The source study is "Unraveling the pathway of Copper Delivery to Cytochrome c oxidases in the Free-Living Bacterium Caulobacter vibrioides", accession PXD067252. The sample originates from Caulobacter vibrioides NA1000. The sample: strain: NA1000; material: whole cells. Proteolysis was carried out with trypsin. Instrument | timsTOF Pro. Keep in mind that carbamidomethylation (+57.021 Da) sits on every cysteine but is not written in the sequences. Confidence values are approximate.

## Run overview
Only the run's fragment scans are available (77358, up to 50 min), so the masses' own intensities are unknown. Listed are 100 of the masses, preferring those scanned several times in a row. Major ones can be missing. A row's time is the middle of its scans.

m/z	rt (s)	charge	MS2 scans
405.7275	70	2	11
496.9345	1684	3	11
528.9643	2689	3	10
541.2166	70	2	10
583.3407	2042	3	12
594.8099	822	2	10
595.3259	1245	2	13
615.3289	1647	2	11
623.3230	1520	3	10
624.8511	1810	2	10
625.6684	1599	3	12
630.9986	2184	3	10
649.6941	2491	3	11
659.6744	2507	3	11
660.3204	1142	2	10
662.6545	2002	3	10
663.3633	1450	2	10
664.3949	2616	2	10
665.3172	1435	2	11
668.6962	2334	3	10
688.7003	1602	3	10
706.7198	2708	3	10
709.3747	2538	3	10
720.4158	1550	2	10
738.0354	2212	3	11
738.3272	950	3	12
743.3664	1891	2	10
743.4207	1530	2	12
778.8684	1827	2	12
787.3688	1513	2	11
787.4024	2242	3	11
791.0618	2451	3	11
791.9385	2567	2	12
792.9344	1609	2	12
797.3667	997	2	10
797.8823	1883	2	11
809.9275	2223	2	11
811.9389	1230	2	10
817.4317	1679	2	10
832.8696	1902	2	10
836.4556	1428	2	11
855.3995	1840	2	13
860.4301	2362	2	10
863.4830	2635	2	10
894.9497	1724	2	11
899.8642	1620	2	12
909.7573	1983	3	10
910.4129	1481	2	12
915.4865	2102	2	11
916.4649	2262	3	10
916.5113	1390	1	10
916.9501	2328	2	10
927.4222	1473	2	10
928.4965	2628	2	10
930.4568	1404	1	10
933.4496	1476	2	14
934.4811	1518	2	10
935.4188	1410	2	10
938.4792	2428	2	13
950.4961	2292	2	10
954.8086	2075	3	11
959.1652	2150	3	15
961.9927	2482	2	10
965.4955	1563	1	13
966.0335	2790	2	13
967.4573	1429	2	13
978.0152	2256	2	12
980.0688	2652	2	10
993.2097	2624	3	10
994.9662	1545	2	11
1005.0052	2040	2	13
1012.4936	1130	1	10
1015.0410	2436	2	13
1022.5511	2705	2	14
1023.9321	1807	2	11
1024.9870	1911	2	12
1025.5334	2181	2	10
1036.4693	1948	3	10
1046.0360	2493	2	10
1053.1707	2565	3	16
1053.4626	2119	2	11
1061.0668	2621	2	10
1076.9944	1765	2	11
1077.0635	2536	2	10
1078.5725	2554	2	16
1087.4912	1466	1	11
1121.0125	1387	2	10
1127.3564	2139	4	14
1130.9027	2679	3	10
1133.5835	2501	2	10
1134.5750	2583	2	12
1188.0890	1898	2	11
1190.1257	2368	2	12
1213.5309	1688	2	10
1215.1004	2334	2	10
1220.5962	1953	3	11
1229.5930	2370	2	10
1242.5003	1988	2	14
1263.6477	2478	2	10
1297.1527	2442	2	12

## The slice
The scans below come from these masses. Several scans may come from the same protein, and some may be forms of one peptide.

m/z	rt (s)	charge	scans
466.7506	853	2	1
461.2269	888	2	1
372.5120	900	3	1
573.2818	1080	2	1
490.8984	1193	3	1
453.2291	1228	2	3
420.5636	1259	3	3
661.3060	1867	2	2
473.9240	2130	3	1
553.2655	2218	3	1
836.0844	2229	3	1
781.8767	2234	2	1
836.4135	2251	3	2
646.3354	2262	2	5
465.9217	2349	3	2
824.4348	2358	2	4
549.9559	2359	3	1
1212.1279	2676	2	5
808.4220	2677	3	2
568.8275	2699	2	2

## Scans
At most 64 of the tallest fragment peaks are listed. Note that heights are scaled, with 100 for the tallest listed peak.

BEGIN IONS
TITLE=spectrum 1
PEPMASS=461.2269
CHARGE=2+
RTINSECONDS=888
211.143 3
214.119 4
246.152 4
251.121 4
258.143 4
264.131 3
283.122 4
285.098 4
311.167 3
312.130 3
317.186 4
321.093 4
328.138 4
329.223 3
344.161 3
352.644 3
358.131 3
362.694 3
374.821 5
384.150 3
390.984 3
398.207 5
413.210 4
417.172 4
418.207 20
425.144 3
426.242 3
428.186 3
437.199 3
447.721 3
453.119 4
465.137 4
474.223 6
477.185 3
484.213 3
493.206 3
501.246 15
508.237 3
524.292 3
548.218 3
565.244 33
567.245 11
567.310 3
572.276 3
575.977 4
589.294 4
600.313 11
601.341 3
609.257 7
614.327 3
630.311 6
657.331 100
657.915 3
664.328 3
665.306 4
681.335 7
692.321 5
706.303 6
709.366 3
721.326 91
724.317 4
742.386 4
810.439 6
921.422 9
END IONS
Ion assignments:
* 246.152 = y2
* 418.207 = y4
* 565.244 = y5
* 283.122 = y5^2
* 721.326 = y7
* 258.143 = b3
* 344.161 = y3-NH3
* 548.218 = y5-NH3
* 251.121 = y5-CH4SO^2
* 657.331 = y7-CH4SO
Best hit: TVGVM[Oxidation]GDAR
Assignment confidence: 99%
Source protein: GMP synthase [glutamine-hydrolyzing] (guaA, B8GVI7)

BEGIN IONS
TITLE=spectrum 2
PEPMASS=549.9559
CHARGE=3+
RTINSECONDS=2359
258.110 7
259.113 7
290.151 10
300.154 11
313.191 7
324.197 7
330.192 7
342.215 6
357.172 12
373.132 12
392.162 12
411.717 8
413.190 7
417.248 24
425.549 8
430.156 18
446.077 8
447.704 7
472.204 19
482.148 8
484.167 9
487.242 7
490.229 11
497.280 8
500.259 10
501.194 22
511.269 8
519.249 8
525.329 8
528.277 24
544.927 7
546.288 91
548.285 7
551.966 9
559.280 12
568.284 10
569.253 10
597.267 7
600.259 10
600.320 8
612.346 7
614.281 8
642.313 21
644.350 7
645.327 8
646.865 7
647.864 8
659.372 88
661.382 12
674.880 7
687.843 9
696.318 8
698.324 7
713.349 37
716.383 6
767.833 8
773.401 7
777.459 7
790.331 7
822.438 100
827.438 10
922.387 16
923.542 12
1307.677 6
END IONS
Ion assignments:
* 417.248 = y3
* 546.288 = y4
* 659.372 = y5
* 330.192 = y5^2
* 822.438 = y6
* 411.717 = y6^2
* 642.313 = b6
* 713.349 = b7
* 528.277 = y4-H2O
* 645.327 = y11-H2O^2
* 324.197 = b3-NH3
* 696.318 = b7-NH3
* 258.110 = ADA internal
* 300.154 = DAI internal
* 430.156 = QDAD internal
Best hit: VLQDADAIYLEEIR
Assignment confidence: 90%
Source protein: GMP synthase [glutamine-hydrolyzing] (guaA, B8GVI7)

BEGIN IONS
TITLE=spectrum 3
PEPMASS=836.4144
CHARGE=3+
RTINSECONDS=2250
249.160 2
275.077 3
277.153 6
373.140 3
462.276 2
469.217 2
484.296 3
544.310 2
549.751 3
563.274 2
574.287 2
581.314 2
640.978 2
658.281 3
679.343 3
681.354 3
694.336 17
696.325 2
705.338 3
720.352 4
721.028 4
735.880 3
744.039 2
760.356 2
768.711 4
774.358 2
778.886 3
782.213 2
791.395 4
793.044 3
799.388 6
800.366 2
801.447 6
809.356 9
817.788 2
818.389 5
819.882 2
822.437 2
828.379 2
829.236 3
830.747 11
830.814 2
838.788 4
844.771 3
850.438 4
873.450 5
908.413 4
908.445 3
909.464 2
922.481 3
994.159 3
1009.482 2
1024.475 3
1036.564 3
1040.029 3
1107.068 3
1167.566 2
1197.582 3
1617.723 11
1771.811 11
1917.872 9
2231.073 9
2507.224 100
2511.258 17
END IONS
Ion assignments:
* 469.217 = y3
* 694.336 = y6
* 809.356 = y7
* 908.445 = y8
* 1009.482 = y9
* 1771.811 = y15
* 2231.073 = y19
* 1197.582 = y20^2
* 277.153 = b2
* 873.450 = b7
* 681.354 = b11^2
* 696.325 = y12-NH3^2
* 760.356 = y13-H2O^2
* 1617.723 = y14-NH3
* 791.395 = b13-H2O^2
* 249.160 = a2
* 830.747 = precursor-NH3^3
* 2507.224 = precursor
Best hit: IYALQFHPEVYHTVN[Deamidated]GPAMYR
Assignment confidence: 99%
Source protein: GMP synthase [glutamine-hydrolyzing] (guaA, B8GVI7)

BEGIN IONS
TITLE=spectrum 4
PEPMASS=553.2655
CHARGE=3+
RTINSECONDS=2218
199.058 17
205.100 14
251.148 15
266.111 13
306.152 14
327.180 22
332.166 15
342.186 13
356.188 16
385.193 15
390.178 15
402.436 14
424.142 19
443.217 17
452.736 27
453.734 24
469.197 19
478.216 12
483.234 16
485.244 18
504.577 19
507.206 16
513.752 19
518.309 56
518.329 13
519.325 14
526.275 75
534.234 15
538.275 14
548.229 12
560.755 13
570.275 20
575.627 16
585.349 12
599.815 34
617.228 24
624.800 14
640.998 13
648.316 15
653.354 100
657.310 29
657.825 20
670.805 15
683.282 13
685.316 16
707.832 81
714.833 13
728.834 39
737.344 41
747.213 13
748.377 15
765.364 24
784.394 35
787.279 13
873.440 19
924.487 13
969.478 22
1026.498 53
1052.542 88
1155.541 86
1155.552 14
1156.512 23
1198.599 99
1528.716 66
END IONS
Ion assignments:
* 518.309 = y4
* 748.377 = y6
* 452.736 = y7^2
* 526.275 = y8^2
* 1198.599 = y9
* 599.815 = y9^2
* 657.310 = y10^2
* 707.832 = y11^2
* 1528.716 = y12
* 251.148 = y4-NH3^2
* 648.316 = y10-H2O^2
Best hit: ENTDFFRDDVMIR
Assignment confidence: 90%
Source protein: FkbM methyltransferase family protein (CCNA_01165, A0A0H3C7G3)

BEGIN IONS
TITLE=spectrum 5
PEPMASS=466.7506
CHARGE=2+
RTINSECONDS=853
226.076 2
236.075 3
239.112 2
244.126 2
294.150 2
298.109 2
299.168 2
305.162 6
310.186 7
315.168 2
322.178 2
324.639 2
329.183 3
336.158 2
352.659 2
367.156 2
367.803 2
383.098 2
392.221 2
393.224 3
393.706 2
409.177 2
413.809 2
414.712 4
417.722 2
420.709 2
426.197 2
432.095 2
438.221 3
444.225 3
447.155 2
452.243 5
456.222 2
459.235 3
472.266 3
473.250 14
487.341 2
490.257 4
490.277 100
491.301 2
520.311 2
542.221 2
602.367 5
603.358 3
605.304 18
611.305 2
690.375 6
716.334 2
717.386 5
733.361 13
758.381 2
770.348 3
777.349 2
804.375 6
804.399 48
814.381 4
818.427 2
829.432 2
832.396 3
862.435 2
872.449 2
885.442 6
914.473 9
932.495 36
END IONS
Ion assignments:
* 393.224 = y3
* 490.277 = y4
* 605.304 = y5
* 733.361 = y6
* 804.399 = y7
* 758.381 = b7
* 305.162 = y2-NH3
* 472.266 = y4-H2O
* 473.250 = y4-NH3
* 294.150 = y5-H2O^2
* 716.334 = y6-NH3
* 310.186 = b3-H2O
* 426.197 = b4-NH3
* 932.495 = precursor
Best hit: KAQDPAFR
Assignment confidence: 99%
Source protein: FkbM methyltransferase family protein (CCNA_01165, A0A0H3C7G3)

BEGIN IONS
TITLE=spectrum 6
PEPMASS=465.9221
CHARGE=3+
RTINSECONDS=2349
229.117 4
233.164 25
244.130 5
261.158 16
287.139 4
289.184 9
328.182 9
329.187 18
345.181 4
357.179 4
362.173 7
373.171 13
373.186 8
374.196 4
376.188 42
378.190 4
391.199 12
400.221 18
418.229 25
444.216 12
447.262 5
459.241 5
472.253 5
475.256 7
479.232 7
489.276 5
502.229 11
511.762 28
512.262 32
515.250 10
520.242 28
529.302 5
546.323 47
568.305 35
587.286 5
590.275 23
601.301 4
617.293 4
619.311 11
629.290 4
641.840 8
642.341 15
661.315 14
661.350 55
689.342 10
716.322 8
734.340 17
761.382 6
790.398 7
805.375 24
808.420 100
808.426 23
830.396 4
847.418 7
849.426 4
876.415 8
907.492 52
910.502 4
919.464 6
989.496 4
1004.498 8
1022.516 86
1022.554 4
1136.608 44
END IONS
Ion assignments:
* 289.184 = y3
* 418.229 = y4
* 546.323 = y5
* 661.350 = y6
* 808.420 = y7
* 907.492 = y8
* 1022.516 = y9
* 511.762 = y9^2
* 568.305 = y10^2
* 641.840 = y11^2
* 261.158 = b2
* 489.276 = b4
* 400.221 = y4-H2O
* 529.302 = y5-NH3
* 790.398 = y7-H2O
* 1004.498 = y9-H2O
* 233.164 = a2
* 229.117 = ID internal
* 244.130 = DK internal
* 362.173 = DVF internal
* 373.171 = DKE internal
* 376.188 = FID internal
* 391.199 = FDK internal
* 475.256 = FIDV internal
* 520.242 = FDKE internal
* 512.262 = y9^2 isotope
Best hit: LFIDVFDKEAAK
Assignment confidence: 99%
Source protein: GMP synthase [glutamine-hydrolyzing] (guaA, B8GVI7)

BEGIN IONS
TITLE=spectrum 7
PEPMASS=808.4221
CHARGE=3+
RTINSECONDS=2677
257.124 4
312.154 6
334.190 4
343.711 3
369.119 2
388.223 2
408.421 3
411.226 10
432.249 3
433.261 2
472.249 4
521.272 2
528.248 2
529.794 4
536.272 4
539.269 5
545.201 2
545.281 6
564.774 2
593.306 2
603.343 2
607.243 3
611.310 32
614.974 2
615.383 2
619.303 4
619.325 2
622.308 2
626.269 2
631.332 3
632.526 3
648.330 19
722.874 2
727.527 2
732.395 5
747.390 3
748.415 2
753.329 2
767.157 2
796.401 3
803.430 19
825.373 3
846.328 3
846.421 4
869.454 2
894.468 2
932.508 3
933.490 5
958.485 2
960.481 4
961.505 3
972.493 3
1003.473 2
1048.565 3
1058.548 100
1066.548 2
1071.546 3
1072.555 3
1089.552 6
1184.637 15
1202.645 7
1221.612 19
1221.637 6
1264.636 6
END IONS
Ion assignments:
* 432.249 = y4
* 648.330 = y6
* 747.390 = y7
* 961.505 = y9
* 1058.548 = y10
* 1221.612 = y11
* 611.310 = y11^2
* 846.421 = y16^2
* 472.249 = b5
* 619.303 = b6
* 732.395 = b7
* 803.430 = b8
* 1089.552 = b11
* 1202.645 = b12
* 521.272 = y10-NH3^2
* 894.468 = y17-NH3^2
* 1071.546 = b11-H2O
* 1184.637 = b12-H2O
* 257.124 = AQG internal
* 312.154 = PDV internal
* 411.226 = PDVV internal
* 1072.555 = b11-H2O isotope
Best hit: IEGATFLAQGTLYPDVVESVSAR
Assignment confidence: 99%
Source protein: GMP synthase [glutamine-hydrolyzing] (guaA, B8GVI7)

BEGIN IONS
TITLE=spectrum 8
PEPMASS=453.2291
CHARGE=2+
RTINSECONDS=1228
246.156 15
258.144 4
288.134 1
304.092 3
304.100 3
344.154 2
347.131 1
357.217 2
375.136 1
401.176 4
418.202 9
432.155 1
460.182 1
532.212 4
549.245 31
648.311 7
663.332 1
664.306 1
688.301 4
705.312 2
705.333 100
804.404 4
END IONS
Against scan 1, the neutral mass is about 16.00 Da lighter. Recurring here: that scan's b3, y2 and y4. Moved by the same mass: scan 1's y5 to 549.245, y7 to 705.333.
Ion assignments:
* 246.156 = y2
* 418.202 = y4
* 549.245 = y5
* 648.311 = y6
* 705.333 = y7
* 804.404 = y8
* 258.144 = b3
* 357.217 = b4
* 344.154 = y3-NH3
* 401.176 = y4-NH3
* 532.212 = y5-NH3
* 688.301 = y7-NH3
* 375.136 = MGDA internal
Best hit: TVGVMGDAR
Assignment confidence: 99%
Source protein: GMP synthase [glutamine-hydrolyzing] (guaA, B8GVI7)

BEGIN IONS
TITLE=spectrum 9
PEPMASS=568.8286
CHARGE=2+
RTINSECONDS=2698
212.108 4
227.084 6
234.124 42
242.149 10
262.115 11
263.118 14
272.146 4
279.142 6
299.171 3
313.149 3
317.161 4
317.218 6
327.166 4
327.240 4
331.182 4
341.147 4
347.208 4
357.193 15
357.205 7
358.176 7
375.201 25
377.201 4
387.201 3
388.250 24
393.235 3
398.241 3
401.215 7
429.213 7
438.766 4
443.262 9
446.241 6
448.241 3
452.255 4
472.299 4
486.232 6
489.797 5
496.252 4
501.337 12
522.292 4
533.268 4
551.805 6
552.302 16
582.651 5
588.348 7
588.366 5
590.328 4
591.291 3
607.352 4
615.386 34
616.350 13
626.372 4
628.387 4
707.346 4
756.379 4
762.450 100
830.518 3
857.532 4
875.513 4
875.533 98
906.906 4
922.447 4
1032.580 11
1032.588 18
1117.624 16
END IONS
Ion assignments:
* 317.218 = y3
* 388.250 = y4
* 501.337 = y5
* 615.386 = y6
* 762.450 = y7
* 875.533 = y8
* 262.115 = b2
* 375.201 = b3
* 357.193 = b3-H2O
* 358.176 = b3-NH3
* 234.124 = a2
* 347.208 = a3
* 242.149 = IAG internal
* 299.171 = NIA internal
* 446.241 = FNIA internal
Best hit: NFLFNIAGLK
Assignment confidence: 99%
Source protein: GMP synthase [glutamine-hydrolyzing] (guaA, B8GVI7)

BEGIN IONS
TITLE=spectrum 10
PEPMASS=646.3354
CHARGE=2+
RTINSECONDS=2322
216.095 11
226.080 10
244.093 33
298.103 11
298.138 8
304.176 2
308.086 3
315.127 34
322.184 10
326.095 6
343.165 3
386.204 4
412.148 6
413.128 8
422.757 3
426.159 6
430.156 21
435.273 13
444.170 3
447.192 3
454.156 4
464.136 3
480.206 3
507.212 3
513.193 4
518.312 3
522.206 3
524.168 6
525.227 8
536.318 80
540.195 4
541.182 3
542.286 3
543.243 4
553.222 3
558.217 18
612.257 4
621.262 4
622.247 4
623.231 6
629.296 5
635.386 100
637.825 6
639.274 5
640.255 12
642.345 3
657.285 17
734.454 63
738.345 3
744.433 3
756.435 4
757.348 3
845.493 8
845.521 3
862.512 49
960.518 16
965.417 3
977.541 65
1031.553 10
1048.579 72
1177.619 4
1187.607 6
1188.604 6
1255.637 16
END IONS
Ion assignments:
* 322.184 = y2
* 435.273 = y3
* 536.318 = y4
* 635.386 = y5
* 734.454 = y6
* 862.512 = y7
* 977.541 = y8
* 1048.579 = y9
* 1177.619 = y10
* 244.093 = b2
* 315.127 = b3
* 430.156 = b4
* 558.217 = b5
* 657.285 = b6
* 304.176 = y2-H2O
* 518.312 = y4-H2O
* 845.493 = y7-NH3
* 422.757 = y7-H2O^2
* 960.518 = y8-NH3
* 1031.553 = y9-NH3
* 226.080 = b2-H2O
* 298.103 = b3-NH3
* 412.148 = b4-H2O
* 413.128 = b4-NH3
* 541.182 = b5-NH3
* 639.274 = b6-H2O
* 640.255 = b6-NH3
* 738.345 = b7-H2O
* 216.095 = a2
* 637.825 = precursor-NH3^2
* 444.170 = EADQ internal
Best hit: NEADQVVTLFR
Assignment confidence: 99%
Source protein: GMP synthase [glutamine-hydrolyzing] (guaA, B8GVI7)

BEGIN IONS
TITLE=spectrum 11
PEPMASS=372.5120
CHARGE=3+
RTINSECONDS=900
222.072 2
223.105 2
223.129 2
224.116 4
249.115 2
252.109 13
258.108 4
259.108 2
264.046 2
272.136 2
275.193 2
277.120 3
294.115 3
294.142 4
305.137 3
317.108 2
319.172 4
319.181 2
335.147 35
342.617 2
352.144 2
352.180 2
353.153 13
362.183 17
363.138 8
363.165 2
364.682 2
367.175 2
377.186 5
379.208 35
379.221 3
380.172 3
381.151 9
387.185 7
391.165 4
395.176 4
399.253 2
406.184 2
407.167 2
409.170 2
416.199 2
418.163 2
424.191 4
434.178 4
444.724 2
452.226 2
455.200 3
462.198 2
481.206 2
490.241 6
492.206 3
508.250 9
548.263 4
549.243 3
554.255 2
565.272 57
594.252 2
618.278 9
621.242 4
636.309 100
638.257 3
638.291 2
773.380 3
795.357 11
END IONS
Ion assignments:
* 379.208 = y3
* 508.250 = y4
* 565.272 = y5
* 636.309 = y6
* 387.185 = y7^2
* 362.183 = y3-NH3
* 490.241 = y4-H2O
* 462.198 = b10-H2O^2
* 252.109 = GGH internal
* 258.108 = AGE internal
* 259.108 = EF-H2O internal
* 277.120 = EF internal
* 381.151 = EGGH internal
Best hit: VEGGHAGEFGR
Assignment confidence: 99%
Source protein: GMP synthase [glutamine-hydrolyzing] (guaA, B8GVI7)

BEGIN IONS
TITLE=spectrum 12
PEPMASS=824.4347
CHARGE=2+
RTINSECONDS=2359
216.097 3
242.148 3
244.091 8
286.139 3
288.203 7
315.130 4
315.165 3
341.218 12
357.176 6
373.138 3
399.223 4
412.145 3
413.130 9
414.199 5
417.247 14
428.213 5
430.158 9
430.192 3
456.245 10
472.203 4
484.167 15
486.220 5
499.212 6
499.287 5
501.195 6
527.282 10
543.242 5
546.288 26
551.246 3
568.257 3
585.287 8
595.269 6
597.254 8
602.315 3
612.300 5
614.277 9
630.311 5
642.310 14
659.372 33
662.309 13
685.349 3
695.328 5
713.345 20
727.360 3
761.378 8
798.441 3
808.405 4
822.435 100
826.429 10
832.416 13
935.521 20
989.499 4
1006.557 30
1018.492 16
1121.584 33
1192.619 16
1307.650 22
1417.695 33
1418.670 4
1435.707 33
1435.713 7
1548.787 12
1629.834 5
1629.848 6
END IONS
The same neutral mass as scan 2, in a different charge state and at about the same time. Recurring here: scan 2's b6, b7, y3, y4, y5 and y6.
Ion assignments:
* 288.203 = y2
* 417.247 = y3
* 546.288 = y4
* 659.372 = y5
* 822.435 = y6
* 935.521 = y7
* 1006.557 = y8
* 1121.584 = y9
* 1192.619 = y10
* 1307.650 = y11
* 1435.707 = y12
* 1548.787 = y13
* 341.218 = b3
* 456.245 = b4
* 527.282 = b5
* 642.310 = b6
* 713.345 = b7
* 826.429 = b8
* 989.499 = b9
* 1417.695 = y12-H2O
* 1418.670 = y12-NH3
* 499.287 = a5
* 685.349 = a7
* 798.441 = a8
* 242.148 = LQ internal
* 244.091 = QD internal
* 315.130 = QDA internal
* 357.176 = LQD internal
* 373.138 = DADA internal
* 428.213 = LQDA internal
* 430.158 = QDAD internal
Best hit: VLQDADAIYLEEIR
Assignment confidence: 99%
Source protein: GMP synthase [glutamine-hydrolyzing] (guaA, B8GVI7)
Probably mixed in: TNVDSIWAVGDVTDR (2+, m/z 824.40): b2 216.097, b3 315.165, b4 430.192, b6 630.311, y6 662.309, y7 761.378, y8 832.416, y9 1018.492

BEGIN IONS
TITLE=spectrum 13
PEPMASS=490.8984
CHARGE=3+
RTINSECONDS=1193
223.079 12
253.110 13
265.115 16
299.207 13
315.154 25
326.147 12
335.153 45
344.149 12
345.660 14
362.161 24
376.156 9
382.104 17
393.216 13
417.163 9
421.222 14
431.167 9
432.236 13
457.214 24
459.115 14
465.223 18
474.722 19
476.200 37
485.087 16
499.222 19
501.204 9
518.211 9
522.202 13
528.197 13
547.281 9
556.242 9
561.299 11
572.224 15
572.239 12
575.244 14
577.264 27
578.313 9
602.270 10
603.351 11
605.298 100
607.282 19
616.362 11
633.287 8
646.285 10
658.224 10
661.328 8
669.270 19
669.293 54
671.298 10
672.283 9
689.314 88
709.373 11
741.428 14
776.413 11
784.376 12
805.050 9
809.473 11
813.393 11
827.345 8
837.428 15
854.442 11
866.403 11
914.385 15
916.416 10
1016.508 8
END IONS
Ion assignments:
* 457.214 = y3
* 572.239 = y4
* 669.293 = y5
* 335.153 = y5^2
* 362.161 = b3
* 476.200 = b4
* 689.314 = b7
* 393.216 = y3-CH4SO
* 605.298 = y5-CH4SO
* 326.147 = y5-H2O^2
* 344.149 = b3-H2O
* 671.298 = b7-H2O
* 672.283 = b7-NH3
* 784.376 = b8-H2O
* 499.222 = b10-NH3^2
Best hit: SHHNVGGLPDYM[Oxidation]K
Assignment confidence: 99%
Source protein: GMP synthase [glutamine-hydrolyzing] (guaA, B8GVI7)

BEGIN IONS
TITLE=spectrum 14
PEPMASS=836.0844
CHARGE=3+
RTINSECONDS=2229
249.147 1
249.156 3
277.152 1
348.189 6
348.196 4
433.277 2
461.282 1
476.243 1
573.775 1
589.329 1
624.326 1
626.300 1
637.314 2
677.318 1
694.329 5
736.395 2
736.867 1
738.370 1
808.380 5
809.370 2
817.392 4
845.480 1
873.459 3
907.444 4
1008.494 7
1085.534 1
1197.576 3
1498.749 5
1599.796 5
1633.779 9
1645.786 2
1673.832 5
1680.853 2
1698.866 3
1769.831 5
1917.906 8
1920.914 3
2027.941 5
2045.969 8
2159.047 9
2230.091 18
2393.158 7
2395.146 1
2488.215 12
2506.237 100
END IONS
Compared with scan 3, this peptide measures about 0.99 Da lighter. Shared peaks include that scan's b2, b7 and y6. Shifted by that mass: scan 3's y7 to 808.380, y8 to 907.444, y9 to 1008.494, y19 to 2230.091.
Ion assignments:
* 637.314 = y5
* 694.329 = y6
* 808.380 = y7
* 907.444 = y8
* 1008.494 = y9
* 1633.779 = y14
* 817.392 = y14^2
* 1917.906 = y16
* 2045.969 = y17
* 2159.047 = y18
* 2230.091 = y19
* 2393.158 = y20
* 277.152 = b2
* 348.189 = b3
* 461.282 = b4
* 589.329 = b5
* 736.395 = b6
* 873.459 = b7
* 1498.749 = b12
* 1599.796 = b13
* 1698.866 = b14
* 677.318 = y6-NH3
* 2027.941 = y17-H2O
* 1680.853 = b14-H2O
* 249.156 = a2
* 433.277 = a4
* 2506.237 = precursor
Best hit: IYALQFHPEVYHTVNGPAMYR
Assignment confidence: 99%
Source protein: GMP synthase [glutamine-hydrolyzing] (guaA, B8GVI7)

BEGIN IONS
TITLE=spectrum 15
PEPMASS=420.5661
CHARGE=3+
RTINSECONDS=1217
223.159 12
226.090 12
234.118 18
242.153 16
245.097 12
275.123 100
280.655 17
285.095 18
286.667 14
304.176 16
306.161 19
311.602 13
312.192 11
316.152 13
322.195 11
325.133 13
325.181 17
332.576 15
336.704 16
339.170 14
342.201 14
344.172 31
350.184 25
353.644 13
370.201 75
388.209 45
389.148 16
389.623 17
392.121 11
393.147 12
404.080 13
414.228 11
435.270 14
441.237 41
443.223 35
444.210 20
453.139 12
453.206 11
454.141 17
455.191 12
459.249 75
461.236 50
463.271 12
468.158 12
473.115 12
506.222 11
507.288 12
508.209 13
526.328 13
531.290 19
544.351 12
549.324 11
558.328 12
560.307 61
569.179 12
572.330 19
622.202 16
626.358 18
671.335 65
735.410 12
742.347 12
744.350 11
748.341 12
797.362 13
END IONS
Ion assignments:
* 461.236 = y4
* 560.307 = y5
* 280.655 = y5^2
* 275.123 = b2
* 388.209 = b3
* 459.249 = b4
* 572.330 = b5
* 286.667 = b5^2
* 316.152 = y3-NH3
* 443.223 = y4-H2O
* 444.210 = y4-NH3
* 671.335 = y6-NH3
* 370.201 = b3-H2O
* 441.237 = b4-H2O
* 435.270 = HLAL internal
Best hit: HHLALQVQDAK
Assignment confidence: 99%
Source protein: FkbM methyltransferase family protein (CCNA_01165, A0A0H3C7G3)

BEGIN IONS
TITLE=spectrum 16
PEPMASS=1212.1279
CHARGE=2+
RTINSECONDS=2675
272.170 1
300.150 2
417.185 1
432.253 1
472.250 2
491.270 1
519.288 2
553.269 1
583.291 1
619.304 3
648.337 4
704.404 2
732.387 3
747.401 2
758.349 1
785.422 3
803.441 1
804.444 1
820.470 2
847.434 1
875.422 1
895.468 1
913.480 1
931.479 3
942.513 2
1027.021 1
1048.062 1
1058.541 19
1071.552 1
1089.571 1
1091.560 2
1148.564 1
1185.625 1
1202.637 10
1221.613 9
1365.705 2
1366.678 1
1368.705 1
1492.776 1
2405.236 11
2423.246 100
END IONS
Same neutral mass as scan 7, at another charge and at about the same time. Recurring here: that scan's b8, b11, b12, y4, y6, y7, y10 and y11.
Ion assignments:
* 432.253 = y4
* 519.288 = y5
* 648.337 = y6
* 747.401 = y7
* 1058.541 = y10
* 1221.613 = y11
* 1492.776 = y14
* 1027.021 = y19^2
* 300.150 = b3
* 619.304 = b6
* 732.387 = b7
* 803.441 = b8
* 931.479 = b9
* 1089.571 = b11
* 1202.637 = b12
* 1365.705 = b13
* 785.422 = b8-H2O
* 913.480 = b9-H2O
* 1071.552 = b11-H2O
* 1185.625 = b12-NH3
* 2423.246 = precursor
Best hit: IEGATFLAQGTLYPDVVESVSAR
Assignment confidence: 99%
Source protein: GMP synthase [glutamine-hydrolyzing] (guaA, B8GVI7)

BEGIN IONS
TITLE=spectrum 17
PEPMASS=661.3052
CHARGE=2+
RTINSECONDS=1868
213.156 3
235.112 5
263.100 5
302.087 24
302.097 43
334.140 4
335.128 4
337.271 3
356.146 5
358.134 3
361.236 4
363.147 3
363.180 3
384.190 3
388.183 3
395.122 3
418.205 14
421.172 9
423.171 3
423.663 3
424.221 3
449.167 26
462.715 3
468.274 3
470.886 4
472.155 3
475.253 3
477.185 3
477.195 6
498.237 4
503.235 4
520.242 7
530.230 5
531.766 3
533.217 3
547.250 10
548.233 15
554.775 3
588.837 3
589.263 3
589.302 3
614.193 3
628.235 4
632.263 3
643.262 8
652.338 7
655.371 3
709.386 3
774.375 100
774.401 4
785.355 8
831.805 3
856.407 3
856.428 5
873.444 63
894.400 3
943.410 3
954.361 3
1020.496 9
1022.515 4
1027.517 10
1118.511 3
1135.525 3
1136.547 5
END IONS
Ion assignments:
* 418.205 = y3
* 547.250 = y4
* 774.375 = y6
* 873.444 = y7
* 1020.496 = y8
* 1135.525 = y9
* 302.097 = b3
* 449.167 = b4
* 548.233 = b5
* 856.407 = y7-NH3
* 1118.511 = y9-NH3
* 530.230 = b5-H2O
* 421.172 = a4
* 520.242 = a5
* 334.140 = ADF internal
* 358.134 = NEN internal
* 475.253 = DFVL internal
Best hit: DADFVLNENER
Assignment confidence: 50%
Alternative assignments: DADFVINENER [50%]
I/L variants: identical fragment masses.
Source protein: FkbM methyltransferase family protein (CCNA_01165, A0A0H3C7G3)

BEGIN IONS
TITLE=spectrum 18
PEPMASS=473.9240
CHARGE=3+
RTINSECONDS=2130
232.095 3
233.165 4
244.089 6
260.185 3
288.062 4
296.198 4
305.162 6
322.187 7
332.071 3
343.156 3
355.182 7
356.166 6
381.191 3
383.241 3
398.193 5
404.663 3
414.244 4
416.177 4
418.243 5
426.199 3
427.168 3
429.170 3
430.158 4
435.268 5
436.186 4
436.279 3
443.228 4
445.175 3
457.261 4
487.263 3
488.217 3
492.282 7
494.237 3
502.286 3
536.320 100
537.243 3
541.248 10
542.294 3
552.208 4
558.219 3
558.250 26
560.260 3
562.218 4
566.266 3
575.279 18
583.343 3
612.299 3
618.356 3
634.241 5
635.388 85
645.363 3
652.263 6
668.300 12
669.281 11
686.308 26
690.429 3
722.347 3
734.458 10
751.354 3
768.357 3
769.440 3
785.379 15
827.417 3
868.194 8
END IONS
Relative to scan 10, the neutral mass is about 128.09 Da heavier. Shared peaks include that scan's y2, y3, y4, y5 and y6. Moved by the same mass: that scan's b3 to 443.228 (b4 here), b4 to 558.250 (b5 here), b5 to 686.308 (b6 here), b6 to 785.379 (b7 here).
Ion assignments:
* 322.187 = y2
* 435.268 = y3
* 536.320 = y4
* 635.388 = y5
* 734.458 = y6
* 443.228 = b4
* 558.250 = b5
* 686.308 = b6
* 785.379 = b7
* 305.162 = y2-NH3
* 418.243 = y3-NH3
* 618.356 = y5-NH3
* 426.199 = b4-NH3
* 668.300 = b6-H2O
* 669.281 = b6-NH3
* 768.357 = b7-NH3
* 430.158 = NEAD internal
Best hit: KNEADQVVTLFR
Assignment confidence: 99%
Source protein: GMP synthase [glutamine-hydrolyzing] (guaA, B8GVI7)

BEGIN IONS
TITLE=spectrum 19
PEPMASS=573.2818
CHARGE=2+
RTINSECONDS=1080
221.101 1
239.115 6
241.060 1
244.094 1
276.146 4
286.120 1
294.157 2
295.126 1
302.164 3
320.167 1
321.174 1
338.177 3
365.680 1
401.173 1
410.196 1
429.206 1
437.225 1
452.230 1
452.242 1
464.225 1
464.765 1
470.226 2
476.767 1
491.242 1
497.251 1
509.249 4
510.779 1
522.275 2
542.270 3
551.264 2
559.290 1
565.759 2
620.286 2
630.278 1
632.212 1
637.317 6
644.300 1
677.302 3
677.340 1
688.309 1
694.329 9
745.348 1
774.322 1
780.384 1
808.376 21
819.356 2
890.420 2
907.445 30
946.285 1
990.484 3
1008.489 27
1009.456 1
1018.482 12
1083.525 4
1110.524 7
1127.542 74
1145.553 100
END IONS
Compared with scan 14, this peptide measures about 1360.68 Da lighter. Shared peaks include scan 14's y5, y6, y8 and y9. Moved by the same mass: that scan's b13 to 239.115 (b2 here), b14 to 338.177 (b3 here).
Ion assignments:
* 637.317 = y5
* 694.329 = y6
* 907.445 = y8
* 1008.489 = y9
* 239.115 = b2
* 338.177 = b3
* 452.230 = b4
* 509.249 = b5
* 677.340 = b7
* 808.376 = b8
* 620.286 = y5-NH3
* 677.302 = y6-NH3
* 890.420 = y8-NH3
* 990.484 = y9-H2O
* 221.101 = b2-H2O
* 320.167 = b3-H2O
* 491.242 = b5-H2O
* 780.384 = a8
* 1145.553 = precursor
Best hit: HTVNGPAMYR
Assignment confidence: 99%
Source protein: GMP synthase [glutamine-hydrolyzing] (guaA, B8GVI7)

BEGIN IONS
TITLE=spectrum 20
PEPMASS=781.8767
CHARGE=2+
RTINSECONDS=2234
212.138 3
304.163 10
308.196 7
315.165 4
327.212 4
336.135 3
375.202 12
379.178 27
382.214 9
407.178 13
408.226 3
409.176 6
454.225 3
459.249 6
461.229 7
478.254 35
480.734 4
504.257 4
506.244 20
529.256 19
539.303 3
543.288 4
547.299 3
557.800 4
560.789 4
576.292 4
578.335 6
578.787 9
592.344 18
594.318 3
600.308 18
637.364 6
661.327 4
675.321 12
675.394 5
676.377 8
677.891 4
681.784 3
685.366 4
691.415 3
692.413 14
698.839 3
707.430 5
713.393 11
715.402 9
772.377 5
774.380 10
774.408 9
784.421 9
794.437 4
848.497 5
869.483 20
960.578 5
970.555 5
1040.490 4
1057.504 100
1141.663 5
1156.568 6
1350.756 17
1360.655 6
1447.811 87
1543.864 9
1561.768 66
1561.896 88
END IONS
Ion assignments:
* 459.249 = y3
* 675.321 = y5
* 774.380 = y6
* 480.734 = y8^2
* 1057.504 = y9
* 529.256 = y9^2
* 1156.568 = y10
* 578.787 = y10^2
* 1360.655 = y12
* 407.178 = b4
* 506.244 = b5
* 1040.490 = y9-NH3
* 379.178 = a4
* 304.163 = GFV internal
* 336.135 = MGF internal
Best hit: AMGFVPADVTDFHR
Assignment confidence: 99%
Source protein: FkbM methyltransferase family protein (CCNA_01165, A0A0H3C7G3)
Probably mixed in: LPPNGIVGVIGPNGAGK (2+, m/z 780.45): b3 308.196, y6 543.288, b6 592.344, y7 600.308, b7 691.415, y8 713.393, y10 869.483

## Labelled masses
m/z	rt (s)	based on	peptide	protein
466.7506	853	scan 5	KAQDPAFR	FkbM methyltransferase family protein (A0A0H3C7G3)
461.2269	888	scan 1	TVGVM[Oxidation]GDAR	guaA
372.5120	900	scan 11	VEGGHAGEFGR	guaA
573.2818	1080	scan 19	HTVNGPAMYR	guaA
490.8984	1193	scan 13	SHHNVGGLPDYM[Oxidation]K	guaA
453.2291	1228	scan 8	TVGVMGDAR	guaA
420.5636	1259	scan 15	HHLALQVQDAK	FkbM methyltransferase family protein (A0A0H3C7G3)
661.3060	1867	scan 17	DADFVLNENER (I or L uncertain)	FkbM methyltransferase family protein (A0A0H3C7G3)
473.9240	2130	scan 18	KNEADQVVTLFR	guaA
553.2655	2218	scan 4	ENTDFFRDDVMIR	FkbM methyltransferase family protein (A0A0H3C7G3)
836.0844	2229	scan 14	IYALQFHPEVYHTVNGPAMYR	guaA
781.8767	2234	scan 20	AMGFVPADVTDFHR	FkbM methyltransferase family protein (A0A0H3C7G3)
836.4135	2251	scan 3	IYALQFHPEVYHTVN[Deamidated]GPAMYR	guaA
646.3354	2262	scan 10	NEADQVVTLFR	guaA
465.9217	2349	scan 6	LFIDVFDKEAAK	guaA
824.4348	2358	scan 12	VLQDADAIYLEEIR	guaA
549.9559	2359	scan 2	VLQDADAIYLEEIR	guaA
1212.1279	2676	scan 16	IEGATFLAQGTLYPDVVESVSAR	guaA
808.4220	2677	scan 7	IEGATFLAQGTLYPDVVESVSAR	guaA
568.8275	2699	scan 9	NFLFNIAGLK	guaA

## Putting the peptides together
- Scans 1, 2, 3, 6, 7, 8, 9, 10, 11, 12, 13, 14, 16, 18 and 19: 11 peptides of GMP synthase [glutamine-hydrolyzing] (guaA, B8GVI7). These scans cover residues 100-110, 170-200, 262-273, 309-343, 352-364, 418-431 and 451-459 of its 520 residues.
- Scans 4, 5, 15, 17 and 20: 5 peptides of FkbM methyltransferase family protein (CCNA_01165, A0A0H3C7G3). These scans cover residues 99-111, 181-194, 240-247, 697-707 and 762-772 of its 812 residues.